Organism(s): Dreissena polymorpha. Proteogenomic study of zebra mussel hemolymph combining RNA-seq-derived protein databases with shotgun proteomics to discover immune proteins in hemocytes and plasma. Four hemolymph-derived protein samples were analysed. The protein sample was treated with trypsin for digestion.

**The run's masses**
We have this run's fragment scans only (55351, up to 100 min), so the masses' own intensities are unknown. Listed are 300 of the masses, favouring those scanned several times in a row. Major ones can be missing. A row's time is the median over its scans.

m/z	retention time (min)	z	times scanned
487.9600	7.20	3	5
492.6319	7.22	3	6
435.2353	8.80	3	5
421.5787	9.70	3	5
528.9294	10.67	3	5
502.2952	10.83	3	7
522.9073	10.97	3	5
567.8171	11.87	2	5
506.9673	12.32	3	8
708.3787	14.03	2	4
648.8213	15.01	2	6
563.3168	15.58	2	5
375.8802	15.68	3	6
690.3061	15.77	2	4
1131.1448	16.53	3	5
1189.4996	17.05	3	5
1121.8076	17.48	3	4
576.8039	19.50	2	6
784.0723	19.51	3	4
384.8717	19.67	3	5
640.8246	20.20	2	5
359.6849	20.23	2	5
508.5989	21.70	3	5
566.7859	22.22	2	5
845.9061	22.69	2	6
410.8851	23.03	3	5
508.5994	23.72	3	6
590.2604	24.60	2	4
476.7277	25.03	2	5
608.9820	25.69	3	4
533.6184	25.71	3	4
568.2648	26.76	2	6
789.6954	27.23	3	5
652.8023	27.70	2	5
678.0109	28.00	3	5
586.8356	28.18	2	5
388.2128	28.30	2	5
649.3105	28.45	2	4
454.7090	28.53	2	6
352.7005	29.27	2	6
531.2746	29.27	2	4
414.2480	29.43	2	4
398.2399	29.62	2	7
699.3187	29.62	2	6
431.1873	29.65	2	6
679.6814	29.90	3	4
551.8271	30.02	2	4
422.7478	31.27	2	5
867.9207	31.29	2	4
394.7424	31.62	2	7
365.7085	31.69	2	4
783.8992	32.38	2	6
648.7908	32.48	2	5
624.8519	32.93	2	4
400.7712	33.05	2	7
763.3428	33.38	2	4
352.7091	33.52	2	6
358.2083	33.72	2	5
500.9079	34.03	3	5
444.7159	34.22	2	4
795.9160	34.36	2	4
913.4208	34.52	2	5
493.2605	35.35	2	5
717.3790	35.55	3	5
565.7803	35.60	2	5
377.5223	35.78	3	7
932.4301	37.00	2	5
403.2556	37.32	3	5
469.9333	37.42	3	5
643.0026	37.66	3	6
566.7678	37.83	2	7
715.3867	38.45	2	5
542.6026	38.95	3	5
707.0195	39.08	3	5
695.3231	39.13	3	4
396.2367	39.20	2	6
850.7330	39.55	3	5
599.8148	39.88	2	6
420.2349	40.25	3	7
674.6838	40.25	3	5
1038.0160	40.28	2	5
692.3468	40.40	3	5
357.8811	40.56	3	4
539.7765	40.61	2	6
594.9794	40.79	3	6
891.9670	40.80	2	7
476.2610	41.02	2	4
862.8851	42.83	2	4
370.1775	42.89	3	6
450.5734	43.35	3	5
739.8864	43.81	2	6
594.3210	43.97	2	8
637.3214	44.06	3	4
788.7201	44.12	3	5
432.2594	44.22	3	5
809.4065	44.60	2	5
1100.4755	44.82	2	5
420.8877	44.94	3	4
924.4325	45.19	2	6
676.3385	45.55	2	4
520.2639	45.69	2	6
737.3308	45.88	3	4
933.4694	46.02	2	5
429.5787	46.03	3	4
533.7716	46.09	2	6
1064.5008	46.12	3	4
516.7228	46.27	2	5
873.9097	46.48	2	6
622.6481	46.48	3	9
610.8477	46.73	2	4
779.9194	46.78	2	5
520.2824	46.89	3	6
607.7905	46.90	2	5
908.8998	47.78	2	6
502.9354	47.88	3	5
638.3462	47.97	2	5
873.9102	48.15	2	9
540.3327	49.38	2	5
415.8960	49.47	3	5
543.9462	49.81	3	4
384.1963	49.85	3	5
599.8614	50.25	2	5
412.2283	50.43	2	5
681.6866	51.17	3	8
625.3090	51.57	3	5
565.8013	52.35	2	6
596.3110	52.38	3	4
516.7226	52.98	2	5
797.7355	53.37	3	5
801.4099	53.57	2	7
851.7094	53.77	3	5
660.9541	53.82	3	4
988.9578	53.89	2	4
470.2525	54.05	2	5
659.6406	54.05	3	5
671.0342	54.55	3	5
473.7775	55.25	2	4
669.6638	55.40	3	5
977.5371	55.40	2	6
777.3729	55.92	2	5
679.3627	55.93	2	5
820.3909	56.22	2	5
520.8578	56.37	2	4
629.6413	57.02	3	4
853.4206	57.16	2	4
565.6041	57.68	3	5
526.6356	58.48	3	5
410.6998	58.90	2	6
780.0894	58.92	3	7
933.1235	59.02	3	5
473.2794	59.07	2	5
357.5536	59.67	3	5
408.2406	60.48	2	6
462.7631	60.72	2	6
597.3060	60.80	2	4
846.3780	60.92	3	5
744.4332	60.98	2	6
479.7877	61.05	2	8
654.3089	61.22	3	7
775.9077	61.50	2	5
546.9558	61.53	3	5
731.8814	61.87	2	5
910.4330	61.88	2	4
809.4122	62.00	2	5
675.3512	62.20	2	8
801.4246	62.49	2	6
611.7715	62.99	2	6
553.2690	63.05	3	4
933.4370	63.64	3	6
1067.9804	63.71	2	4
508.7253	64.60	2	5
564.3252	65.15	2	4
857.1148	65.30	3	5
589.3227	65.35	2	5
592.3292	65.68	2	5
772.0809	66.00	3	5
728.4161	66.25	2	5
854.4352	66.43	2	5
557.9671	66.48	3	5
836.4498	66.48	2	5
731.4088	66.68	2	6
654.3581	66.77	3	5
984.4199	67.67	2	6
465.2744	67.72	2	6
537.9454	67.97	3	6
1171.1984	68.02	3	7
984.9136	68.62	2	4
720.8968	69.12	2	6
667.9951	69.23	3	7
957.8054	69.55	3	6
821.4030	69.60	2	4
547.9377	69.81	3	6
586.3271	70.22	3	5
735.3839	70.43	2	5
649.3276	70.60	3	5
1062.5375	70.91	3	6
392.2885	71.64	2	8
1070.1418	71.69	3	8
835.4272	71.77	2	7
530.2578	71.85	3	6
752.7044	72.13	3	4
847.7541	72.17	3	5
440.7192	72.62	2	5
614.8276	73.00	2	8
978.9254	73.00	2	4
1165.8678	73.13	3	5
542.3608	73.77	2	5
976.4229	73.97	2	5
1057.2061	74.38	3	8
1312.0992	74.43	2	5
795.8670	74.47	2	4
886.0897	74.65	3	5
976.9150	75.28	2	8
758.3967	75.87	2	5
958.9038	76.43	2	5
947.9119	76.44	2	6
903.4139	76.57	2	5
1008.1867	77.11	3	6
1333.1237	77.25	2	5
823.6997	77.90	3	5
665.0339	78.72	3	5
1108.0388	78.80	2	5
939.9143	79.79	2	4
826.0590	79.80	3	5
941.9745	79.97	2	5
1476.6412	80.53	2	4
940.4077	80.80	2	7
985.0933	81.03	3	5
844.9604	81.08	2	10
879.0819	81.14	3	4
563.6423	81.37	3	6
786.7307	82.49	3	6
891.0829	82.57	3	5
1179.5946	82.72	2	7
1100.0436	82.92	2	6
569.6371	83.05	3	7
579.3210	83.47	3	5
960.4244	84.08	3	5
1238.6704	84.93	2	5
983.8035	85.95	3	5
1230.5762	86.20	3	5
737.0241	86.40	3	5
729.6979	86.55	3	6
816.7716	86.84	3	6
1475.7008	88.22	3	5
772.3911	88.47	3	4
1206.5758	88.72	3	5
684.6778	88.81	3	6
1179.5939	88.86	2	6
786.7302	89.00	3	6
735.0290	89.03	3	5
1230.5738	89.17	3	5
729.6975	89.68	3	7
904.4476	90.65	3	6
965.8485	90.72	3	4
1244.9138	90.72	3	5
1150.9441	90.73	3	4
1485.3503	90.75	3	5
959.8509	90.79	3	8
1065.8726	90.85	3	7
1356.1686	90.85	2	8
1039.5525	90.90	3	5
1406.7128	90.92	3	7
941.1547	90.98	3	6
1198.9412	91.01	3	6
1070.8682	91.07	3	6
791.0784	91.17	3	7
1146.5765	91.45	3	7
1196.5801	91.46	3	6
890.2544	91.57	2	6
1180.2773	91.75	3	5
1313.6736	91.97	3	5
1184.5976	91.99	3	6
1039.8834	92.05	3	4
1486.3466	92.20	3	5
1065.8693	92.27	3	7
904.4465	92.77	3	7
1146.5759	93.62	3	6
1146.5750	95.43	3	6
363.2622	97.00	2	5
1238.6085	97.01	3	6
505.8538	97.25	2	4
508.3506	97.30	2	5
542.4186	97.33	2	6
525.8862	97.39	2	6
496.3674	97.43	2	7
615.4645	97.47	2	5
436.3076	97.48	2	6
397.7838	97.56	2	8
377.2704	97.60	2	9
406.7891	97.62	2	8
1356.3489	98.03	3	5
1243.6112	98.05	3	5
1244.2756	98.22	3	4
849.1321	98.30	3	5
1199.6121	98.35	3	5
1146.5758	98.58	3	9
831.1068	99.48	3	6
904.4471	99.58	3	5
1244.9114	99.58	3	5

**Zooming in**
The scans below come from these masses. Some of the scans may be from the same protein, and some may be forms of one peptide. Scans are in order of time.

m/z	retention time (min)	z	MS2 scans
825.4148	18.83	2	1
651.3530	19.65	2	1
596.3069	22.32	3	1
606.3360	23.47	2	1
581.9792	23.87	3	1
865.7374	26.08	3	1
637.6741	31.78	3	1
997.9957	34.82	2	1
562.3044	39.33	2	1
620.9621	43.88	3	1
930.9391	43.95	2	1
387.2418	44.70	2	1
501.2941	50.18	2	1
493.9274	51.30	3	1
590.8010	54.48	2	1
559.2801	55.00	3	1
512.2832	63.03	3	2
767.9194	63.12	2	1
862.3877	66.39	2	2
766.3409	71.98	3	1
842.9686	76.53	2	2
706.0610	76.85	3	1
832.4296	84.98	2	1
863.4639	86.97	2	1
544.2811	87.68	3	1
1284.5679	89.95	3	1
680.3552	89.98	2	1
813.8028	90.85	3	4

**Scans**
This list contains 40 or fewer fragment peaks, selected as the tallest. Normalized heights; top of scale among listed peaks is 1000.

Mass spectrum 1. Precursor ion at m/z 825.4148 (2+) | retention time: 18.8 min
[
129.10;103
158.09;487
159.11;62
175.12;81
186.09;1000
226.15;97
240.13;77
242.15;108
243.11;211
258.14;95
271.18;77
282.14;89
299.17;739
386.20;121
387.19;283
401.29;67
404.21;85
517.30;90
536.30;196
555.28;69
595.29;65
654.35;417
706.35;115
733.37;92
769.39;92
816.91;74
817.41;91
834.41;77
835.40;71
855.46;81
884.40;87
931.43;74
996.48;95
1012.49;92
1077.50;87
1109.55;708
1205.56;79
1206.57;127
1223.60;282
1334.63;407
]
Shortlist:
1. NAIQNPKDDHLQEK [0.99]
From: CYRIA/CYRIB Rac1 binding domain-containing protein (DPMN_083434, A0A9D3Y9B9)
Peak identities:
[
129.10;103 <y1-H2O>
158.09;487 <a2>
159.11;62 <?>
175.12;81 <?>
186.09;1000 <b2>
226.15;97 <int. PK>
240.13;77 <?>
242.15;108 <int. IQ>
243.11;211 <int. QN>
258.14;95 <y2-H2O>
271.18;77 <a3>
282.14;89 <b3-NH3>
299.17;739 <b3>
386.20;121 <y3-H2O>
387.19;283 <y3-NH3>
401.29;67 <?>
404.21;85 <y3>
517.30;90 <y4>
536.30;196 <?>
555.28;69 <y9²⁺>
595.29;65 <?>
654.35;417 <y5>
706.35;115 <int. PKDDHL>
733.37;92 <?>
769.39;92 <y6>
816.91;74 <prec-NH3²⁺>
817.41;91 <prec-NH3²⁺ 13C>
834.41;77 <?>
835.40;71 <?>
855.46;81 <?>
884.40;87 <y7>
931.43;74 <?>
996.48;95 <b9>
1012.49;92 <y8>
1077.50;87 <?>
1109.55;708 <y9>
1205.56;79 <?>
1206.57;127 <y10-NH3>
1223.60;282 <y10>
1334.63;407 <y11-NH3>
]

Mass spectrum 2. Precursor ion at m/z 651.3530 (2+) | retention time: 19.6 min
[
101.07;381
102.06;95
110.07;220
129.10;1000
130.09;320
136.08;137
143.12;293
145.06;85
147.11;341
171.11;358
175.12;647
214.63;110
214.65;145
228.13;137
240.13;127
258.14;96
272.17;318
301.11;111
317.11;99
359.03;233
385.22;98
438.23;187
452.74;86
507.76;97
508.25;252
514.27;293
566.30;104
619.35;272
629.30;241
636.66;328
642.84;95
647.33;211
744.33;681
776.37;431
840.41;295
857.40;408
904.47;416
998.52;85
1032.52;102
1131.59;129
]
Shortlist:
1. AVVQKEC(+57.02)AQIR [0.99]
From: Clathrin/coatomer adaptor adaptin-like N-terminal domain-containing protein (DPMN_180020, A0A9D4EF66)
Peak identities:
[
101.07;381 <imm. Q>
102.06;95 <imm. E>
110.07;220 <?>
129.10;1000 <?>
130.09;320 <?>
136.08;137 <?>
143.12;293 <a2>
145.06;85 <?>
147.11;341 <?>
171.11;358 <b2>
175.12;647 <y1>
214.63;110 <?>
214.65;145 <?>
228.13;137 <?>
240.13;127 <?>
258.14;96 <?>
272.17;318 <?>
301.11;111 <?>
317.11;99 <?>
359.03;233 <?>
385.22;98 <?>
438.23;187 <?>
452.74;86 <y7²⁺>
507.76;97 <b9²⁺>
508.25;252 <y8-NH3²⁺>
514.27;293 <?>
566.30;104 <y9²⁺>
619.35;272 <?>
629.30;241 <?>
636.66;328 <?>
642.84;95 <prec-NH3²⁺>
647.33;211 <y5>
744.33;681 <?>
776.37;431 <y6>
840.41;295 <?>
857.40;408 <?>
904.47;416 <y7>
998.52;85 <?>
1032.52;102 <y8>
1131.59;129 <y9>
]

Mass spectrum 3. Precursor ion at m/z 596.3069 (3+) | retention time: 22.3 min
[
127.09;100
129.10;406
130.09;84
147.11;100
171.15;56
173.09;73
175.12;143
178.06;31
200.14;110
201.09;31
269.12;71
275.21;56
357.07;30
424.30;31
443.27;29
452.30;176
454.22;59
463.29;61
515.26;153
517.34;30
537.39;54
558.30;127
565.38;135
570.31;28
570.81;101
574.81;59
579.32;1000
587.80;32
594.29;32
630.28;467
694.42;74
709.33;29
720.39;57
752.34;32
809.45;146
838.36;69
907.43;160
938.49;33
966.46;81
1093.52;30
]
Shortlist:
1. RPVVLEDEEEQSTKK [0.90]
From: Exosome RNA helicase MTR4 (DPMN_092831, A0A9D4L2W0)
Peak identities:
[
127.09;100 <?>
129.10;406 <y1-H2O>
130.09;84 <y1-NH3>
147.11;100 <y1>
171.15;56 <?>
173.09;73 <?>
175.12;143 <?>
178.06;31 <?>
200.14;110 <?>
201.09;31 <?>
269.12;71 <?>
275.21;56 <y2>
357.07;30 <?>
424.30;31 <a4>
443.27;29 <?>
452.30;176 <b4>
454.22;59 <?>
463.29;61 <y4>
515.26;153 <?>
517.34;30 <?>
537.39;54 <a5>
558.30;127 <?>
565.38;135 <b5>
570.31;28 <?>
570.81;101 <?>
574.81;59 <?>
579.32;1000 <?>
587.80;32 <?>
594.29;32 <?>
630.28;467 <?>
694.42;74 <b6>
709.33;29 <y12-NH3²⁺>
720.39;57 <y6>
752.34;32 <?>
809.45;146 <b7>
838.36;69 <?>
907.43;160 <?>
938.49;33 <b8>
966.46;81 <?>
1093.52;30 <y9>
]

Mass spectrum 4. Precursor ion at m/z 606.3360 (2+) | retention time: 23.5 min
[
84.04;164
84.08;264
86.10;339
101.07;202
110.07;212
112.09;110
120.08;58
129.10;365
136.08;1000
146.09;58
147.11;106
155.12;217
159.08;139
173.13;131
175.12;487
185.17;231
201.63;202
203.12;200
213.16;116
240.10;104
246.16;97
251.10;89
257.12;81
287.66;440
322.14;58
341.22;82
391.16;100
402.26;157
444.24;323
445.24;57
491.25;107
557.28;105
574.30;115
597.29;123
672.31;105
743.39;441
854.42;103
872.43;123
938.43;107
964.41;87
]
Shortlist:
1. IVQQPTTPAEK [0.99]
From: Serine/threonine-protein phosphatase 6 regulatory subunit 3 (DPMN_013024, A0A9D4N859)
Peak identities:
[
84.04;164 <imm. E-H2O>
84.08;264 <imm. K-NH3>
86.10;339 <imm. L/I>
101.07;202 <imm. Q>
110.07;212 <?>
112.09;110 <?>
120.08;58 <?>
129.10;365 <y1-H2O>
136.08;1000 <?>
146.09;58 <?>
147.11;106 <y1>
155.12;217 <?>
159.08;139 <?>
173.13;131 <?>
175.12;487 <?>
185.17;231 <a2>
201.63;202 <?>
203.12;200 <?>
213.16;116 <b2>
240.10;104 <?>
246.16;97 <?>
251.10;89 <?>
257.12;81 <?>
287.66;440 <?>
322.14;58 <?>
341.22;82 <b3>
391.16;100 <?>
402.26;157 <?>
444.24;323 <y4>
445.24;57 <?>
491.25;107 <y9-H2O²⁺>
557.28;105 <?>
574.30;115 <?>
597.29;123 <int. PTTPAE>
672.31;105 <?>
743.39;441 <y7>
854.42;103 <y8-NH3>
872.43;123 <?>
938.43;107 <?>
964.41;87 <?>
]

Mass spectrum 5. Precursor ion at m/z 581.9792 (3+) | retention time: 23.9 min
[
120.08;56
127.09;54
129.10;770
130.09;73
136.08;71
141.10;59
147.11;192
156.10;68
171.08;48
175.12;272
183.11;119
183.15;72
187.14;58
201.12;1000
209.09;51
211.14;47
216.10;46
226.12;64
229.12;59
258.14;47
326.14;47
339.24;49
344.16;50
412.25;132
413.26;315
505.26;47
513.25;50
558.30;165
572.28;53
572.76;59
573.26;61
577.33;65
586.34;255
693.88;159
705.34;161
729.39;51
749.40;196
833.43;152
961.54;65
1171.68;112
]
Shortlist: no confident match

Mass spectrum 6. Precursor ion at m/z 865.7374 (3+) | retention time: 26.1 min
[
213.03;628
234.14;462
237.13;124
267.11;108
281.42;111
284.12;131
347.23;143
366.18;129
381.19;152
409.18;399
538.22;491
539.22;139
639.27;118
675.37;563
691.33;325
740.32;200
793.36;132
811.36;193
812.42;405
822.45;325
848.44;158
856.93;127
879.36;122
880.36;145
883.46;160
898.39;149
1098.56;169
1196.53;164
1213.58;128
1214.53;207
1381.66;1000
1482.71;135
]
Shortlist:
1. GDVHETTASSQTPADSQAHGDGVLSK [0.99]
From: Serine/threonine-protein phosphatase 6 regulatory subunit 3 (DPMN_013024, A0A9D4N859)
Peak identities:
[
213.03;628 <?>
234.14;462 <y2>
237.13;124 <int. VH>
267.11;108 <int. HE>
281.42;111 <?>
284.12;131 <int. PAD>
347.23;143 <y3>
366.18;129 <int. VHE>
381.19;152 <?>
409.18;399 <b4>
538.22;491 <b5>
539.22;139 <?>
639.27;118 <b6>
675.37;563 <y7>
691.33;325 <y14²⁺>
740.32;200 <b7>
793.36;132 <b8-H2O>
811.36;193 <b8>
812.42;405 <y8>
822.45;325 <?>
848.44;158 <?>
856.93;127 <?>
879.36;122 <?>
880.36;145 <b9-H2O>
883.46;160 <y9>
898.39;149 <b9>
1098.56;169 <y11>
1196.53;164 <b12-H2O>
1213.58;128 <y12>
1214.53;207 <b12>
1381.66;1000 <y14>
1482.71;135 <y15>
]

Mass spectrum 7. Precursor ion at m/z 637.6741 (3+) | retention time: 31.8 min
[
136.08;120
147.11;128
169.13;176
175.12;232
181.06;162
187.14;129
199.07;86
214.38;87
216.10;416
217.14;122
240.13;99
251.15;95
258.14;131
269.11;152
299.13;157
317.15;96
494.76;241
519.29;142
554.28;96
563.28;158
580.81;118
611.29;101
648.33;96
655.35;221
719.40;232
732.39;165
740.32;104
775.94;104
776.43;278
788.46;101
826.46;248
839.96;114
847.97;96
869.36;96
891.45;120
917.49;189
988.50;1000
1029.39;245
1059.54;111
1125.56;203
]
Shortlist: not identified

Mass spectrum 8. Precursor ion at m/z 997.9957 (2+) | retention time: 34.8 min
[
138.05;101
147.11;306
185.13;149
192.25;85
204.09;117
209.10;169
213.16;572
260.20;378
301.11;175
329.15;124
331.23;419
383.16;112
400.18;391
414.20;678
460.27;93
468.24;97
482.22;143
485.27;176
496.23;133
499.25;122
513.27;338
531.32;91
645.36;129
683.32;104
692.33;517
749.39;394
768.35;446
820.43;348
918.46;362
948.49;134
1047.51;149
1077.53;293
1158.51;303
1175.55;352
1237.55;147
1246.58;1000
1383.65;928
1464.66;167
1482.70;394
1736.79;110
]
Shortlist:
1. IANDVVHAQESGENAEAIK [0.99]
From: Serine/threonine-protein phosphatase 6 regulatory subunit 3 (DPMN_013024, A0A9D4N859)
Peak identities:
[
138.05;101 <?>
147.11;306 <y1>
185.13;149 <b2>
192.25;85 <?>
204.09;117 <?>
209.10;169 <int. HA>
213.16;572 <?>
260.20;378 <y2>
301.11;175 <int. AND>
329.15;124 <int. NDV>
331.23;419 <y3>
383.16;112 <?>
400.18;391 <int. ANDV>
414.20;678 <b4>
460.27;93 <y4>
468.24;97 <?>
482.22;143 <?>
485.27;176 <a5>
496.23;133 <b5-NH3>
499.25;122 <?>
513.27;338 <b5>
531.32;91 <y5>
645.36;129 <y6>
683.32;104 <y13-H2O²⁺>
692.33;517 <y13²⁺>
749.39;394 <b7>
768.35;446 <b15²⁺>
820.43;348 <b8>
918.46;362 <y9>
948.49;134 <b9>
1047.51;149 <y10>
1077.53;293 <b10>
1158.51;303 <y11-NH3>
1175.55;352 <y11>
1237.55;147 <?>
1246.58;1000 <y12>
1383.65;928 <y13>
1464.66;167 <b14>
1482.70;394 <y14>
1736.79;110 <?>
]

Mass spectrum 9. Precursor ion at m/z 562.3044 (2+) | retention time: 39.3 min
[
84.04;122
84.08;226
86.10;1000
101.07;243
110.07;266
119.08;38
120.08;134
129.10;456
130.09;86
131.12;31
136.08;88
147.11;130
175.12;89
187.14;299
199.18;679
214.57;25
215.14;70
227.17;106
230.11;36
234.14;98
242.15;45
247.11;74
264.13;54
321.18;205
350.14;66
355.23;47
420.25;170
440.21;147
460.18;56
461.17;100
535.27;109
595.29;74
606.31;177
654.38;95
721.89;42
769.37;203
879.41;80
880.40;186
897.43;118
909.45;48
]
Shortlist:
1. LIQYADVSSK [0.99]
From: Cytosol aminopeptidase domain-containing protein (DPMN_170265, A0A9D4DXI0)
Peak identities:
[
84.04;122 <imm. Q-NH3>
84.08;226 <imm. K-NH3>
86.10;1000 <imm. L/I>
101.07;243 <imm. Q>
110.07;266 <?>
119.08;38 <?>
120.08;134 <?>
129.10;456 <y1-H2O>
130.09;86 <y1-NH3>
131.12;31 <?>
136.08;88 <imm. Y>
147.11;130 <y1>
175.12;89 <?>
187.14;299 <?>
199.18;679 <a2>
214.57;25 <?>
215.14;70 <?>
227.17;106 <b2>
230.11;36 <?>
234.14;98 <y2>
242.15;45 <int. IQ>
247.11;74 <?>
264.13;54 <?>
321.18;205 <y3>
350.14;66 <int. YAD>
355.23;47 <b3>
420.25;170 <y4>
440.21;147 <y8-H2O²⁺>
460.18;56 <?>
461.17;100 <?>
535.27;109 <y5>
595.29;74 <?>
606.31;177 <y6>
654.38;95 <?>
721.89;42 <?>
769.37;203 <y7>
879.41;80 <y8-H2O>
880.40;186 <y8-NH3>
897.43;118 <y8>
909.45;48 <?>
]

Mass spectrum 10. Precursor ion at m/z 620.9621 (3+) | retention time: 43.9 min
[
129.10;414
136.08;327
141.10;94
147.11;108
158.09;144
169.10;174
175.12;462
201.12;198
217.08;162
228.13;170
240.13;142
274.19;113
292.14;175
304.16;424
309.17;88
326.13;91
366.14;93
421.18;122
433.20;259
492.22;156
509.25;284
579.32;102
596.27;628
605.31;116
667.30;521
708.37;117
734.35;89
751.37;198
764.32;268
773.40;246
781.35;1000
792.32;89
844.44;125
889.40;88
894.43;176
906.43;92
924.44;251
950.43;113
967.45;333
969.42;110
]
Shortlist:
1. (+43.01)-KHEAIETDINAYEER [0.70]
2. K(+43.01)HEAIETDINAYEER [0.20]
From: Uncharacterized protein (DPMN_099624, A0A9D4R7U4)
Peak identities for the first candidate:
[
129.10;414 <?>
136.08;327 <imm. Y>
141.10;94 <?>
147.11;108 <?>
158.09;144 <y1-NH3>
169.10;174 <?>
175.12;462 <y1>
201.12;198 <?>
217.08;162 <int. TD>
228.13;170 <int. IN>
240.13;142 <?>
274.19;113 <?>
292.14;175 <b2-NH3>
304.16;424 <y2>
309.17;88 <b2>
326.13;91 <?>
366.14;93 <?>
421.18;122 <b3-NH3>
433.20;259 <y3>
492.22;156 <b4-NH3>
509.25;284 <b4>
579.32;102 <?>
596.27;628 <y4>
605.31;116 <b5-NH3>
667.30;521 <y5>
708.37;117 <?>
734.35;89 <b6-NH3>
751.37;198 <b6>
764.32;268 <y6-NH3>
773.40;246 <?>
781.35;1000 <y6>
792.32;89 <?>
844.44;125 <?>
889.40;88 <?>
894.43;176 <y7>
906.43;92 <?>
924.44;251 <?>
950.43;113 <?>
967.45;333 <b8>
969.42;110 <?>
]

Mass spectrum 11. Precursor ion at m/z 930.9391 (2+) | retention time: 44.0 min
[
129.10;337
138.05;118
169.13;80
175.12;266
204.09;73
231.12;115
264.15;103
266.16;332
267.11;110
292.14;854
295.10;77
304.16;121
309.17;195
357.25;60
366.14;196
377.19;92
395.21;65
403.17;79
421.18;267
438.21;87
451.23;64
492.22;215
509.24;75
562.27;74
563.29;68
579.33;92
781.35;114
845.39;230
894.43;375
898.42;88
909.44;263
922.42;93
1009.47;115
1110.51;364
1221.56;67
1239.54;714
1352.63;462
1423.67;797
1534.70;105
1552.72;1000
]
Shortlist:
1. K(+43.01)HEAIETDINAYEER [0.90]
From: Uncharacterized protein (DPMN_099624, A0A9D4R7U4)
Peak identities:
[
129.10;337 <?>
138.05;118 <?>
169.13;80 <?>
175.12;266 <y1>
204.09;73 <?>
231.12;115 <?>
264.15;103 <?>
266.16;332 <?>
267.11;110 <int. HE>
292.14;854 <b2-NH3>
295.10;77 <?>
304.16;121 <y2>
309.17;195 <b2>
357.25;60 <?>
366.14;196 <?>
377.19;92 <?>
395.21;65 <?>
403.17;79 <?>
421.18;267 <b3-NH3>
438.21;87 <b3>
451.23;64 <int. HEAI>
492.22;215 <b4-NH3>
509.24;75 <b4>
562.27;74 <?>
563.29;68 <?>
579.33;92 <?>
781.35;114 <y6>
845.39;230 <y14²⁺>
894.43;375 <y7>
898.42;88 <?>
909.44;263 <?>
922.42;93 <prec-NH3²⁺>
1009.47;115 <y8>
1110.51;364 <y9>
1221.56;67 <y10-H2O>
1239.54;714 <y10>
1352.63;462 <y11>
1423.67;797 <y12>
1534.70;105 <y13-H2O>
1552.72;1000 <y13>
]

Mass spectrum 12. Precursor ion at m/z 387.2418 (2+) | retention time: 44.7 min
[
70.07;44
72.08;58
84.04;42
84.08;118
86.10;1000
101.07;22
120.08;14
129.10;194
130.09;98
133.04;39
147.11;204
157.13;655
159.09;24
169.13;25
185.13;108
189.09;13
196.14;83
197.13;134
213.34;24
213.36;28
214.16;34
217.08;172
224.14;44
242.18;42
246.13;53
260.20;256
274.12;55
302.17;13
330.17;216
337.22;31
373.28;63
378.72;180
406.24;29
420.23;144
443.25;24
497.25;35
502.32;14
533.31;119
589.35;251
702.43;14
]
Shortlist:
1. ALSEILK [0.99]
From: Importin N-terminal domain-containing protein (DPMN_172139, A0A9D4IFS8)
Peak identities:
[
70.07;44 <?>
72.08;58 <?>
84.04;42 <imm. E-H2O>
84.08;118 <imm. K-NH3>
86.10;1000 <imm. L/I>
101.07;22 <?>
120.08;14 <?>
129.10;194 <y1-H2O>
130.09;98 <y1-NH3>
133.04;39 <?>
147.11;204 <y1>
157.13;655 <a2>
159.09;24 <?>
169.13;25 <?>
185.13;108 <b2>
189.09;13 <int. SE-CO>
196.14;83 <?>
197.13;134 <?>
213.34;24 <?>
213.36;28 <?>
214.16;34 <?>
217.08;172 <int. SE>
224.14;44 <?>
242.18;42 <y2-H2O>
246.13;53 <?>
260.20;256 <y2>
274.12;55 <?>
302.17;13 <?>
330.17;216 <int. LSE>
337.22;31 <?>
373.28;63 <y3>
378.72;180 <prec-NH3²⁺>
406.24;29 <?>
420.23;144 <?>
443.25;24 <int. LSEI>
497.25;35 <?>
502.32;14 <y4>
533.31;119 <?>
589.35;251 <y5>
702.43;14 <y6>
]

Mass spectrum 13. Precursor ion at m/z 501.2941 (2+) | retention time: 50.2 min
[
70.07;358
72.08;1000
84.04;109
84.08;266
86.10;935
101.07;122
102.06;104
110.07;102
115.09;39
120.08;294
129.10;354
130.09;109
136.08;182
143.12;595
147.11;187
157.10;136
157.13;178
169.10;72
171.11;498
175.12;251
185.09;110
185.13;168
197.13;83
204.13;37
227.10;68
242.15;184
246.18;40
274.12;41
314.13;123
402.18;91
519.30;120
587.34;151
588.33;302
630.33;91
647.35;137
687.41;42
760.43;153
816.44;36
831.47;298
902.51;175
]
Shortlist:
1. VAALQC(+57.02)LVK [0.99]
From: Importin N-terminal domain-containing protein (DPMN_172139, A0A9D4IFS8)
Peak identities:
[
70.07;358 <?>
72.08;1000 <imm. V>
84.04;109 <imm. Q-NH3>
84.08;266 <imm. K-NH3>
86.10;935 <imm. L/I>
101.07;122 <imm. Q>
102.06;104 <?>
110.07;102 <?>
115.09;39 <?>
120.08;294 <?>
129.10;354 <y1-H2O>
130.09;109 <y1-NH3>
136.08;182 <?>
143.12;595 <a2>
147.11;187 <y1>
157.10;136 <?>
157.13;178 <int. AL-CO>
169.10;72 <?>
171.11;498 <b2>
175.12;251 <?>
185.09;110 <?>
185.13;168 <int. AL>
197.13;83 <?>
204.13;37 <?>
227.10;68 <?>
242.15;184 <b3>
246.18;40 <y2>
274.12;41 <int. C(+57.02)L>
314.13;123 <?>
402.18;91 <int. LQC(+57.02)>
519.30;120 <y4>
587.34;151 <?>
588.33;302 <?>
630.33;91 <y5-NH3>
647.35;137 <y5>
687.41;42 <?>
760.43;153 <y6>
816.44;36 <?>
831.47;298 <y7>
902.51;175 <y8>
]

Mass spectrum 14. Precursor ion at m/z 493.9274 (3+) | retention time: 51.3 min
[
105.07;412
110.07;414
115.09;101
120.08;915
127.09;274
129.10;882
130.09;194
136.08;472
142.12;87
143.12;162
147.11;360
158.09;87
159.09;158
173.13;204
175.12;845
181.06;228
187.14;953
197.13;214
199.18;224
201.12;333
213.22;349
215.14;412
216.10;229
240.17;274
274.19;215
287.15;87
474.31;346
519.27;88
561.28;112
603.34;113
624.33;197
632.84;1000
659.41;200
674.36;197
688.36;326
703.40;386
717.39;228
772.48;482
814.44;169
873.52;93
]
Shortlist:
1. SQFRFPNESIVR [0.99]
From: Neurobeachin (DPMN_159524, A0A9D4IQR6)
Peak identities:
[
105.07;412 <?>
110.07;414 <?>
115.09;101 <?>
120.08;915 <imm. F>
127.09;274 <?>
129.10;882 <?>
130.09;194 <?>
136.08;472 <?>
142.12;87 <?>
143.12;162 <?>
147.11;360 <?>
158.09;87 <y1-NH3>
159.09;158 <?>
173.13;204 <?>
175.12;845 <y1>
181.06;228 <?>
187.14;953 <?>
197.13;214 <?>
199.18;224 <?>
201.12;333 <?>
213.22;349 <?>
215.14;412 <?>
216.10;229 <b2>
240.17;274 <?>
274.19;215 <y2>
287.15;87 <?>
474.31;346 <y4>
519.27;88 <b4>
561.28;112 <?>
603.34;113 <y5>
624.33;197 <y10-NH3²⁺>
632.84;1000 <y10²⁺>
659.41;200 <?>
674.36;197 <?>
688.36;326 <y11-NH3²⁺>
703.40;386 <?>
717.39;228 <y6>
772.48;482 <?>
814.44;169 <y7>
873.52;93 <?>
]

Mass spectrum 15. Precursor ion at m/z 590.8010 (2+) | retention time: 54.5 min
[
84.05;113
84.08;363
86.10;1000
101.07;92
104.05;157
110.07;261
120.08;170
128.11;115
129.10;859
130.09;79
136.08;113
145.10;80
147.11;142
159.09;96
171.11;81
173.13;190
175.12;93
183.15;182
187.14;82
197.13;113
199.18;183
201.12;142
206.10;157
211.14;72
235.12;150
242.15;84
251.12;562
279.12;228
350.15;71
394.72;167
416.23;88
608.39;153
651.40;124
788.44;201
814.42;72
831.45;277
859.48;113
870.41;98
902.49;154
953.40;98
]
Shortlist: no reliable match

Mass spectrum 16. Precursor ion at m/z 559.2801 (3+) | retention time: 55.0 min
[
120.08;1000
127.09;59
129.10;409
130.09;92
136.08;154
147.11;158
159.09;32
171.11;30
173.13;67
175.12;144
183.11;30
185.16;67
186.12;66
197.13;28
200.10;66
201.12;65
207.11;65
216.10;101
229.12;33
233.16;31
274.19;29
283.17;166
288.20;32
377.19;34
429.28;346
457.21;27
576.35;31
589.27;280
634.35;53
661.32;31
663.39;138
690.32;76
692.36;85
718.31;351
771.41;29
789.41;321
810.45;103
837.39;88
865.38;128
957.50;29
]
Shortlist:
1. RYGPDEFFSFPGKK with an M+1 precursor [0.99]
From: Neurobeachin (DPMN_159524, A0A9D4IQR6)
Peak identities:
[
120.08;1000 <imm. F>
127.09;59 <?>
129.10;409 <y1-H2O>
130.09;92 <y1-NH3>
136.08;154 <imm. Y>
147.11;158 <y1>
159.09;32 <?>
171.11;30 <?>
173.13;67 <?>
175.12;144 <?>
183.11;30 <?>
185.16;67 <?>
186.12;66 <int. GK>
197.13;28 <?>
200.10;66 <?>
201.12;65 <?>
207.11;65 <?>
216.10;101 <?>
229.12;33 <b4-NH3²⁺>
233.16;31 <?>
274.19;29 <?>
283.17;166 <int. PGK>
288.20;32 <?>
377.19;34 <b3>
429.28;346 <y4>
457.21;27 <?>
576.35;31 <y5>
589.27;280 <b5>
634.35;53 <?>
661.32;31 <?>
663.39;138 <y6>
690.32;76 <a6>
692.36;85 <?>
718.31;351 <b6>
771.41;29 <?>
789.41;321 <?>
810.45;103 <y7>
837.39;88 <a7>
865.38;128 <b7>
957.50;29 <?>
]

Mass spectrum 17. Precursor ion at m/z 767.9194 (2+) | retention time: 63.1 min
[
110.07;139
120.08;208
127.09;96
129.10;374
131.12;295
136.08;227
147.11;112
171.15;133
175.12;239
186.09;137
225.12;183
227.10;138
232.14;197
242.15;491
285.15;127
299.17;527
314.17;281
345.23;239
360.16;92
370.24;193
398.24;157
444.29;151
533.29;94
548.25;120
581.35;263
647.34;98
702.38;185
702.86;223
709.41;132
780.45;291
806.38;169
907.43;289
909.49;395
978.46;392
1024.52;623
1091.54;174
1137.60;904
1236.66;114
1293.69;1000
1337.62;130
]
Shortlist:
1. IQGVLDEAQHVLGR [0.99]
From: CYRIA/CYRIB Rac1 binding domain-containing protein (DPMN_083434, A0A9D3Y9B9)
Peak identities:
[
110.07;139 <imm. H>
120.08;208 <?>
127.09;96 <?>
129.10;374 <?>
131.12;295 <?>
136.08;227 <?>
147.11;112 <?>
171.15;133 <?>
175.12;239 <y1>
186.09;137 <int. QG>
225.12;183 <b2-NH3>
227.10;138 <?>
232.14;197 <y2>
242.15;491 <b2>
285.15;127 <int. QGV>
299.17;527 <b3>
314.17;281 <?>
345.23;239 <y3>
360.16;92 <?>
370.24;193 <a4>
398.24;157 <b4>
444.29;151 <y4>
533.29;94 <?>
548.25;120 <?>
581.35;263 <y5>
647.34;98 <y12²⁺>
702.38;185 <y13-H2O²⁺>
702.86;223 <y13-NH3²⁺>
709.41;132 <y6>
780.45;291 <y7>
806.38;169 <?>
907.43;289 <?>
909.49;395 <y8>
978.46;392 <?>
1024.52;623 <y9>
1091.54;174 <b10>
1137.60;904 <y10>
1236.66;114 <y11>
1293.69;1000 <y12>
1337.62;130 <?>
]
Likely also present: VVDMLATSADVVC(+57.02)R [z=2] - b3 314.17, y4 533.29, y8 907.43, y9 978.46, y12 1337.62

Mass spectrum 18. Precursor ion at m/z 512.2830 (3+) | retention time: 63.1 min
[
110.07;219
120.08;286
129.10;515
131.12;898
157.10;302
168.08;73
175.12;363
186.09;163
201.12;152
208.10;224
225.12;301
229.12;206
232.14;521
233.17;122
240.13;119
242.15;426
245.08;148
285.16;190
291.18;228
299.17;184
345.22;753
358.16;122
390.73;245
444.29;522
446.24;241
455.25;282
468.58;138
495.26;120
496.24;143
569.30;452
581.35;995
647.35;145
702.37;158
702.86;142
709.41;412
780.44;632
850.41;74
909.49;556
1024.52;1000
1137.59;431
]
The same neutral mass as scan 17, in a different charge state and at about the same time. Recurring here: that scan's y4, y5, y6, y7, y8, y9, y10 and y12²⁺.
Shortlist:
1. IQGVLDEAQHVLGR [0.99]
From: CYRIA/CYRIB Rac1 binding domain-containing protein (DPMN_083434, A0A9D3Y9B9)
Peak identities:
[
110.07;219 <imm. H>
120.08;286 <?>
129.10;515 <int. GV-CO>
131.12;898 <?>
157.10;302 <int. GV>
168.08;73 <?>
175.12;363 <y1>
186.09;163 <int. QG>
201.12;152 <int. LD-CO>
208.10;224 <?>
225.12;301 <b2-NH3>
229.12;206 <int. LD>
232.14;521 <y2>
233.17;122 <?>
240.13;119 <?>
242.15;426 <b2>
245.08;148 <int. DE>
285.16;190 <int. QGV>
291.18;228 <y5²⁺>
299.17;184 <b3>
345.22;753 <y3>
358.16;122 <int. LDE>
390.73;245 <y7²⁺>
444.29;522 <y4>
446.24;241 <y8-H2O²⁺>
455.25;282 <y8²⁺>
468.58;138 <?>
495.26;120 <?>
496.24;143 <?>
569.30;452 <y10²⁺>
581.35;995 <y5>
647.35;145 <y12²⁺>
702.37;158 <y13-H2O²⁺>
702.86;142 <y13-NH3²⁺>
709.41;412 <y6>
780.44;632 <y7>
850.41;74 <?>
909.49;556 <y8>
1024.52;1000 <y9>
1137.59;431 <y10>
]

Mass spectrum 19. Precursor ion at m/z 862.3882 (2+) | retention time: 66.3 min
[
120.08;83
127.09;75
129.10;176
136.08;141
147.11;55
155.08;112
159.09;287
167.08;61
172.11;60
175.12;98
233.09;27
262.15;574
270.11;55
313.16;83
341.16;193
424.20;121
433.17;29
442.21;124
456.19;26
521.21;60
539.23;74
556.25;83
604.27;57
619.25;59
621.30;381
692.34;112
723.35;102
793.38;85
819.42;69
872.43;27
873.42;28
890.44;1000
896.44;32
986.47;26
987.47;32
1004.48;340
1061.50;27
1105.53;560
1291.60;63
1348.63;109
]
Shortlist:
1. YDPGWTNPTAPFDSR [0.99]
From: Uncharacterized protein (DPMN_060103, A0A9D4HFJ8)
Peak identities:
[
120.08;83 <imm. F>
127.09;75 <int. PG-CO>
129.10;176 <?>
136.08;141 <imm. Y>
147.11;55 <?>
155.08;112 <int. PG>
159.09;287 <imm. W>
167.08;61 <?>
172.11;60 <?>
175.12;98 <y1>
233.09;27 <?>
262.15;574 <y2>
270.11;55 <int. DPG>
313.16;83 <?>
341.16;193 <int. PGW>
424.20;121 <?>
433.17;29 <b4>
442.21;124 <int. PGWT>
456.19;26 <int. DPGW>
521.21;60 <?>
539.23;74 <?>
556.25;83 <int. PGWTN>
604.27;57 <y5-NH3>
619.25;59 <b5>
621.30;381 <y5>
692.34;112 <y6>
723.35;102 <y13²⁺>
793.38;85 <y7>
819.42;69 <?>
872.43;27 <y8-H2O>
873.42;28 <y8-NH3>
890.44;1000 <y8>
896.44;32 <?>
986.47;26 <y9-H2O>
987.47;32 <?>
1004.48;340 <y9>
1061.50;27 <?>
1105.53;560 <y10>
1291.60;63 <y11>
1348.63;109 <y12>
]

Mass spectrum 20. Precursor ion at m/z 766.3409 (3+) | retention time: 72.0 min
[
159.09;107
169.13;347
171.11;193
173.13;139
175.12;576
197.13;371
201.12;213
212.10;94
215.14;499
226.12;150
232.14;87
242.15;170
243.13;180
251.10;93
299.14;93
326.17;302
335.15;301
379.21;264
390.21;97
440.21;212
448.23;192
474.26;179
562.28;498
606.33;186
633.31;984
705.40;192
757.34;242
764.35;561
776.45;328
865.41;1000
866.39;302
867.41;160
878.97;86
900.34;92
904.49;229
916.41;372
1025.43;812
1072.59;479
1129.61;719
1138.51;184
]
Shortlist:
1. ELPVENTTDC(+57.02)LC(+57.02)TMANIC(+57.02)R [0.99]
From: CYRIA/CYRIB Rac1 binding domain-containing protein (DPMN_083434, A0A9D3Y9B9)
Peak identities:
[
159.09;107 <?>
169.13;347 <int. PV-CO>
171.11;193 <?>
173.13;139 <?>
175.12;576 <y1>
197.13;371 <int. PV>
201.12;213 <?>
212.10;94 <?>
215.14;499 <a2>
226.12;150 <?>
232.14;87 <?>
242.15;170 <?>
243.13;180 <b2>
251.10;93 <?>
299.14;93 <?>
326.17;302 <int. PVE>
335.15;301 <y2>
379.21;264 <?>
390.21;97 <?>
440.21;212 <int. PVEN>
448.23;192 <y3>
474.26;179 <?>
562.28;498 <y4>
606.33;186 <?>
633.31;984 <y5>
705.40;192 <?>
757.34;242 <?>
764.35;561 <y6>
776.45;328 <?>
865.41;1000 <y7>
866.39;302 <?>
867.41;160 <b8-NH3>
878.97;86 <?>
900.34;92 <?>
904.49;229 <?>
916.41;372 <?>
1025.43;812 <y8>
1072.59;479 <?>
1129.61;719 <?>
1138.51;184 <y9>
]

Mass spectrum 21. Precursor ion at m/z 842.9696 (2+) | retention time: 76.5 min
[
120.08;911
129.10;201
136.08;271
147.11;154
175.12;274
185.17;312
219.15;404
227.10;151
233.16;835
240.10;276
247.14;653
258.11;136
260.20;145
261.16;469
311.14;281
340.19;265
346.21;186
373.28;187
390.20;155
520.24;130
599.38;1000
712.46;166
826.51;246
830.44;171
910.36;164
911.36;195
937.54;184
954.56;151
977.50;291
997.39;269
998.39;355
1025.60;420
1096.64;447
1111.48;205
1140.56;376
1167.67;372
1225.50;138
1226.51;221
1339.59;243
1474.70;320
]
Shortlist:
1. FLEQAAAQNLPELLK [0.99]
From: Importin N-terminal domain-containing protein (DPMN_172139, A0A9D4IFS8)
Peak identities:
[
120.08;911 <imm. F>
129.10;201 <y1-H2O>
136.08;271 <?>
147.11;154 <y1>
175.12;274 <?>
185.17;312 <?>
219.15;404 <?>
227.10;151 <int. PE>
233.16;835 <a2>
240.10;276 <int. EQ-H2O>
247.14;653 <?>
258.11;136 <int. EQ>
260.20;145 <y2>
261.16;469 <b2>
311.14;281 <?>
340.19;265 <int. LPE>
346.21;186 <?>
373.28;187 <y3>
390.20;155 <b3>
520.24;130 <?>
599.38;1000 <y5>
712.46;166 <y6>
826.51;246 <y7>
830.44;171 <?>
910.36;164 <?>
911.36;195 <?>
937.54;184 <y8-NH3>
954.56;151 <y8>
977.50;291 <?>
997.39;269 <?>
998.39;355 <?>
1025.60;420 <y9>
1096.64;447 <y10>
1111.48;205 <?>
1140.56;376 <?>
1167.67;372 <y11>
1225.50;138 <?>
1226.51;221 <?>
1339.59;243 <?>
1474.70;320 <?>
]
Likely also present: VIGNYYFNEVLEAR [z=2] - y1 175.12, y7 830.44, y8 977.50, y9 1140.56, y12 1474.70

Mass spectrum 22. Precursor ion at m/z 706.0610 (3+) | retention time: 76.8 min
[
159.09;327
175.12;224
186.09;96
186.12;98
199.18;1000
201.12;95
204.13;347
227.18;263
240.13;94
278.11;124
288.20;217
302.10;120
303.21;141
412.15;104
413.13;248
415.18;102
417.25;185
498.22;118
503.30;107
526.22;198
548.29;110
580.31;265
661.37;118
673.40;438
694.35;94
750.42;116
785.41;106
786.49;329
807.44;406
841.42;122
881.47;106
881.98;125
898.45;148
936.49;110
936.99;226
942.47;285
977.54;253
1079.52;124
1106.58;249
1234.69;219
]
Shortlist:
1. IIQGEDLLKEGLGGIYNVGK [0.99]
From: Cytosol aminopeptidase domain-containing protein (DPMN_170265, A0A9D4DXI0)
Peak identities:
[
159.09;327 <?>
175.12;224 <?>
186.09;96 <int. QG>
186.12;98 <y2-H2O>
199.18;1000 <a2>
201.12;95 <?>
204.13;347 <y2>
227.18;263 <b2>
240.13;94 <?>
278.11;124 <int. YN>
288.20;217 <?>
302.10;120 <int. GED>
303.21;141 <y3>
412.15;104 <?>
413.13;248 <?>
415.18;102 <int. GEDL>
417.25;185 <y4>
498.22;118 <?>
503.30;107 <?>
526.22;198 <?>
548.29;110 <?>
580.31;265 <y5>
661.37;118 <?>
673.40;438 <?>
694.35;94 <?>
750.42;116 <y7>
785.41;106 <?>
786.49;329 <?>
807.44;406 <y8>
841.42;122 <?>
881.47;106 <y17²⁺>
881.98;125 <y17²⁺ 13C>
898.45;148 <?>
936.49;110 <y18-H2O²⁺>
936.99;226 <y18-NH3²⁺>
942.47;285 <?>
977.54;253 <y10>
1079.52;124 <?>
1106.58;249 <y11>
1234.69;219 <y12>
]

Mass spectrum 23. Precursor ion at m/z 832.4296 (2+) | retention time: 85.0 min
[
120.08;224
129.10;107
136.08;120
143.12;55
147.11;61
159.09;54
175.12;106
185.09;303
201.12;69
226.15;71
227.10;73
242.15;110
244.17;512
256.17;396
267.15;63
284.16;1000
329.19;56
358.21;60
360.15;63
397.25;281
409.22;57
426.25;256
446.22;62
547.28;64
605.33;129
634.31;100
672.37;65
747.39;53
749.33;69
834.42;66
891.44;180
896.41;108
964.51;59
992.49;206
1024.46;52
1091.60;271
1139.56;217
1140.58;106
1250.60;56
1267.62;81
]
Shortlist:
1. (+42.01)-AAVLQFTGSLSTSDPK [0.99]
From: Cytosol aminopeptidase domain-containing protein (DPMN_170265, A0A9D4DXI0)
Peak identities:
[
120.08;224 <imm. F>
129.10;107 <y1-H2O>
136.08;120 <?>
143.12;55 <?>
147.11;61 <y1>
159.09;54 <?>
175.12;106 <?>
185.09;303 <b2>
201.12;69 <int. SL>
226.15;71 <y2-H2O>
227.10;73 <?>
242.15;110 <int. LQ>
244.17;512 <y2>
256.17;396 <a3>
267.15;63 <?>
284.16;1000 <b3>
329.19;56 <?>
358.21;60 <?>
360.15;63 <?>
397.25;281 <b4>
409.22;57 <?>
426.25;256 <?>
446.22;62 <y4>
547.28;64 <y5>
605.33;129 <?>
634.31;100 <y6>
672.37;65 <b6>
747.39;53 <y7>
749.33;69 <?>
834.42;66 <y8>
891.44;180 <y9>
896.41;108 <?>
964.51;59 <?>
992.49;206 <y10>
1024.46;52 <?>
1091.60;271 <?>
1139.56;217 <y11>
1140.58;106 <?>
1250.60;56 <y12-NH3>
1267.62;81 <y12>
]

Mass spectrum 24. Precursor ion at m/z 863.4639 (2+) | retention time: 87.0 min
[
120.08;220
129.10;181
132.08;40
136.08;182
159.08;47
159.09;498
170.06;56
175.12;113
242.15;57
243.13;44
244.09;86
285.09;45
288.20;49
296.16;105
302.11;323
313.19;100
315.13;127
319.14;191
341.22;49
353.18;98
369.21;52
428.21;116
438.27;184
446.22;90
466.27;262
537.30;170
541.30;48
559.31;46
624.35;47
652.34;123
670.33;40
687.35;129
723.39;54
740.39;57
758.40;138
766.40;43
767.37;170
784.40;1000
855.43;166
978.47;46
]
Shortlist:
1. SSSALLQAIAPPTGIWN [0.90]
From: Cytosol aminopeptidase domain-containing protein (DPMN_170265, A0A9D4DXI0)
Peak identities:
[
120.08;220 <?>
129.10;181 <?>
132.08;40 <?>
136.08;182 <?>
159.08;47 <int. SA>
159.09;498 <imm. W>
170.06;56 <?>
175.12;113 <?>
242.15;57 <int. LQ>
243.13;44 <?>
244.09;86 <b3-H2O>
285.09;45 <?>
288.20;49 <?>
296.16;105 <int. PPT>
302.11;323 <y2-NH3>
313.19;100 <int. LQA>
315.13;127 <b4-H2O>
319.14;191 <y2>
341.22;49 <?>
353.18;98 <int. PPTG>
369.21;52 <int. PTGI>
428.21;116 <b5-H2O>
438.27;184 <?>
446.22;90 <b5>
466.27;262 <int. PPTGI>
537.30;170 <?>
541.30;48 <b6-H2O>
559.31;46 <b6>
624.35;47 <?>
652.34;123 <int. PPTGIW>
670.33;40 <?>
687.35;129 <y6>
723.39;54 <?>
740.39;57 <?>
758.40;138 <b8>
766.40;43 <?>
767.37;170 <y7-NH3>
784.40;1000 <y7>
855.43;166 <y8>
978.47;46 <?>
]

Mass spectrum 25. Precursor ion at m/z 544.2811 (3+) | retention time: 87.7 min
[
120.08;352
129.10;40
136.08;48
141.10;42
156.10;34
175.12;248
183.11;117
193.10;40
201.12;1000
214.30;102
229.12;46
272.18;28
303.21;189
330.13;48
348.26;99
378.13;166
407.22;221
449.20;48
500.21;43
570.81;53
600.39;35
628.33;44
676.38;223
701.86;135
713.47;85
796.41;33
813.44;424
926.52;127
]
Shortlist:
1. DLFDDVIHMLEKR [0.99]
From: Pre-mRNA-processing factor 40 homolog B (DPMN_063270, A0A9D4CBB7)
Peak identities:
[
120.08;352 <imm. F>
129.10;40 <?>
136.08;48 <?>
141.10;42 <?>
156.10;34 <?>
175.12;248 <y1>
183.11;117 <?>
193.10;40 <?>
201.12;1000 <a2>
214.30;102 <?>
229.12;46 <b2>
272.18;28 <?>
303.21;189 <y2>
330.13;48 <int. DDV>
348.26;99 <?>
378.13;166 <int. FDD>
407.22;221 <y6²⁺>
449.20;48 <?>
500.21;43 <?>
570.81;53 <y9²⁺>
600.39;35 <?>
628.33;44 <y10²⁺>
676.38;223 <y5>
701.86;135 <y11²⁺>
713.47;85 <?>
796.41;33 <y6-NH3>
813.44;424 <y6>
926.52;127 <y7>
]

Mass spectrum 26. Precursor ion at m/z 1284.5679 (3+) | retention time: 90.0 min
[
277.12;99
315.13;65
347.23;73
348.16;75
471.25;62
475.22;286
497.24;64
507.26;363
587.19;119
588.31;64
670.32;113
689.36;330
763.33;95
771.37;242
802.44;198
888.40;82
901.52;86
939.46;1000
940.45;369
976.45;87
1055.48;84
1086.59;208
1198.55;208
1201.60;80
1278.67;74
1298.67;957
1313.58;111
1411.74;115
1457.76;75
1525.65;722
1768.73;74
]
Shortlist:
1. VASNVC(+57.02)WAFSSLAEAAFEAADQPDDGSDPATYC(+57.02)LSK with an M+1 precursor [0.90]
From: Importin N-terminal domain-containing protein (DPMN_172139, A0A9D4IFS8)
Peak identities:
[
277.12;99 <int. FE>
315.13;65 <int. ADQ>
347.23;73 <y3>
348.16;75 <int. AFE>
471.25;62 <b5>
475.22;286 <?>
497.24;64 <?>
507.26;363 <y4>
587.19;119 <?>
588.31;64 <?>
670.32;113 <y5>
689.36;330 <?>
763.33;95 <y14²⁺>
771.37;242 <y6>
802.44;198 <?>
888.40;82 <b8>
901.52;86 <?>
939.46;1000 <y8>
940.45;369 <?>
976.45;87 <?>
1055.48;84 <?>
1086.59;208 <?>
1198.55;208 <y11>
1201.60;80 <?>
1278.67;74 <?>
1298.67;957 <?>
1313.58;111 <y12>
1411.74;115 <?>
1457.76;75 <?>
1525.65;722 <y14>
1768.73;74 <y16>
]

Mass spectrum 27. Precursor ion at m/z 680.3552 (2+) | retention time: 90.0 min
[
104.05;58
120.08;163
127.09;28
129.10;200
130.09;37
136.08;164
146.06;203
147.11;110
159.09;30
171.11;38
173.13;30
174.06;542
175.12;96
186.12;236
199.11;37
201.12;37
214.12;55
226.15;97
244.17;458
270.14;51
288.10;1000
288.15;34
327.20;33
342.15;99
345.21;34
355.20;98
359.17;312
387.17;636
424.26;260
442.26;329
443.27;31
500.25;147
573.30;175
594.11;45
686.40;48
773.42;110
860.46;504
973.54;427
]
Shortlist:
1. (+42.01)-MNVLSSIMPTPK [0.99]
From: Clathrin/coatomer adaptor adaptin-like N-terminal domain-containing protein (DPMN_180020, A0A9D4EF66)
Peak identities:
[
104.05;58 <imm. M>
120.08;163 <?>
127.09;28 <?>
129.10;200 <y1-H2O>
130.09;37 <y1-NH3>
136.08;164 <?>
146.06;203 <a1>
147.11;110 <y1>
159.09;30 <?>
171.11;38 <int. PT-CO>
173.13;30 <int. LS-CO>
174.06;542 <b1>
175.12;96 <?>
186.12;236 <int. NV-CO>
199.11;37 <int. PT>
201.12;37 <int. LS>
214.12;55 <int. NV>
226.15;97 <y2-H2O>
244.17;458 <y2>
270.14;51 <int. LSS-H2O>
288.10;1000 <b2>
288.15;34 <int. LSS>
327.20;33 <y3-H2O>
342.15;99 <?>
345.21;34 <y3>
355.20;98 <?>
359.17;312 <a3>
387.17;636 <b3>
424.26;260 <y4-H2O>
442.26;329 <y4>
443.27;31 <?>
500.25;147 <b4>
573.30;175 <y5>
594.11;45 <?>
686.40;48 <y6>
773.42;110 <y7>
860.46;504 <y8>
973.54;427 <y9>
]

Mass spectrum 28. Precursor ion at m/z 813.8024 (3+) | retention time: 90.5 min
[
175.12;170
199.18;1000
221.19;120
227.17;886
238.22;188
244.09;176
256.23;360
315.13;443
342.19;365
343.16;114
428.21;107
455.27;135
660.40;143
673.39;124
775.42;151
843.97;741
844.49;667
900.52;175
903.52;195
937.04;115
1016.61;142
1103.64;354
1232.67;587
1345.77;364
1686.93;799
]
Shortlist:
1. LLVDQALPMLIESLKDSSVIVR [0.99]
From: Importin N-terminal domain-containing protein (DPMN_172139, A0A9D4IFS8)
Peak identities:
[
175.12;170 <y1>
199.18;1000 <a2>
221.19;120 <?>
227.17;886 <b2>
238.22;188 <?>
244.09;176 <int. DQ>
256.23;360 <?>
315.13;443 <int. DQA>
342.19;365 <int. LPM>
343.16;114 <int. VDQ>
428.21;107 <int. DQAL>
455.27;135 <?>
660.40;143 <y6>
673.39;124 <y12²⁺>
775.42;151 <y7>
843.97;741 <y15²⁺>
844.49;667 <?>
900.52;175 <y16²⁺>
903.52;195 <y8>
937.04;115 <?>
1016.61;142 <y9>
1103.64;354 <y10>
1232.67;587 <y11>
1345.77;364 <y12>
1686.93;799 <y15>
]

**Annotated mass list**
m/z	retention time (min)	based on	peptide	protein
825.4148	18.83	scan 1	NAIQNPKDDHLQEK	CYRIA/CYRIB Rac1 binding domain-containing protein (A0A9D3Y9B9)
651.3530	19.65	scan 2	AVVQKEC(+57.02)AQIR	Clathrin/coatomer adaptor adaptin-like N-terminal domain-containing protein (A0A9D4EF66)
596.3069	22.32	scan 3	RPVVLEDEEEQSTKK	Exosome RNA helicase MTR4 (A0A9D4L2W0)
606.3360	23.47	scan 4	IVQQPTTPAEK	Serine/threonine-protein phosphatase 6 regulatory subunit 3 (A0A9D4N859)
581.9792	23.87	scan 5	unknown	-
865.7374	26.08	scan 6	GDVHETTASSQTPADSQAHGDGVLSK	Serine/threonine-protein phosphatase 6 regulatory subunit 3 (A0A9D4N859)
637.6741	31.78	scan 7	unknown	-
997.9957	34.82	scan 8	IANDVVHAQESGENAEAIK	Serine/threonine-protein phosphatase 6 regulatory subunit 3 (A0A9D4N859)
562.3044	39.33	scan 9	LIQYADVSSK	Cytosol aminopeptidase domain-containing protein (A0A9D4DXI0)
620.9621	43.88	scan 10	(+43.01)-KHEAIETDINAYEER (site uncertain)	Uncharacterized protein (A0A9D4R7U4)
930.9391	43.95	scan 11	K(+43.01)HEAIETDINAYEER	Uncharacterized protein (A0A9D4R7U4)
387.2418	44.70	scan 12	ALSEILK	Importin N-terminal domain-containing protein (A0A9D4IFS8)
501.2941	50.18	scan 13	VAALQC(+57.02)LVK	Importin N-terminal domain-containing protein (A0A9D4IFS8)
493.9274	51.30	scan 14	SQFRFPNESIVR	Neurobeachin (A0A9D4IQR6)
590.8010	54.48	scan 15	unknown	-
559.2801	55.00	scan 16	RYGPDEFFSFPGKK with an M+1 precursor	Neurobeachin (A0A9D4IQR6)
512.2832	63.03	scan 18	IQGVLDEAQHVLGR	CYRIA/CYRIB Rac1 binding domain-containing protein (A0A9D3Y9B9)
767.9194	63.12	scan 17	IQGVLDEAQHVLGR	CYRIA/CYRIB Rac1 binding domain-containing protein (A0A9D3Y9B9)
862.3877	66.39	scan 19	YDPGWTNPTAPFDSR	Uncharacterized protein (A0A9D4HFJ8)
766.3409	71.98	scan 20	ELPVENTTDC(+57.02)LC(+57.02)TMANIC(+57.02)R	CYRIA/CYRIB Rac1 binding domain-containing protein (A0A9D3Y9B9)
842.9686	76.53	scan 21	FLEQAAAQNLPELLK	Importin N-terminal domain-containing protein (A0A9D4IFS8)
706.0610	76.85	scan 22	IIQGEDLLKEGLGGIYNVGK	Cytosol aminopeptidase domain-containing protein (A0A9D4DXI0)
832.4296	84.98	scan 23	(+42.01)-AAVLQFTGSLSTSDPK	Cytosol aminopeptidase domain-containing protein (A0A9D4DXI0)
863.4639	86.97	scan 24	SSSALLQAIAPPTGIWN	Cytosol aminopeptidase domain-containing protein (A0A9D4DXI0)
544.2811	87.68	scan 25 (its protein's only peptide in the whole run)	DLFDDVIHMLEKR	Pre-mRNA-processing factor 40 homolog B (A0A9D4CBB7) (rests on one peptide)
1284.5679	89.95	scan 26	VASNVC(+57.02)WAFSSLAEAAFEAADQPDDGSDPATYC(+57.02)LSK with an M+1 precursor	Importin N-terminal domain-containing protein (A0A9D4IFS8)
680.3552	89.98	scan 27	(+42.01)-MNVLSSIMPTPK	Clathrin/coatomer adaptor adaptin-like N-terminal domain-containing protein (A0A9D4EF66)
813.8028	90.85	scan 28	LLVDQALPMLIESLKDSSVIVR	Importin N-terminal domain-containing protein (A0A9D4IFS8)

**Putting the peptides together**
- Scans 1, 17, 18 and 20: 3 peptides of CYRIA/CYRIB Rac1 binding domain-containing protein (DPMN_083434, A0A9D3Y9B9). These scans cover residues 41-54, 67-80 and 218-236 of its 330 residues.
- Scans 2 and 27: 2 peptides of Clathrin/coatomer adaptor adaptin-like N-terminal domain-containing protein (DPMN_180020, A0A9D4EF66). These scans cover residues 1-12 and 32-42 of its 369 residues.
- Scans 4, 6 and 8: 3 peptides of Serine/threonine-protein phosphatase 6 regulatory subunit 3 (DPMN_013024, A0A9D4N859). These scans cover residues 170-188, 377-387 and 643-668 of its 759 residues.
- Scans 9, 22, 23 and 24: 4 peptides of Cytosol aminopeptidase domain-containing protein (DPMN_170265, A0A9D4DXI0). These scans cover residues 2-17, 32-41, 210-229 and 487-503 of its 503 residues.
- Scans 12, 13, 21, 26 and 28: 5 peptides of Importin N-terminal domain-containing protein (DPMN_172139, A0A9D4IFS8). These scans cover residues 24-45, 235-243, 404-425 and 466-501 of its 879 residues.
- Scans 14 and 16: 2 peptides of Neurobeachin (DPMN_159524, A0A9D4IQR6). These scans cover residues 128-141 and 316-327 of its 1276 residues.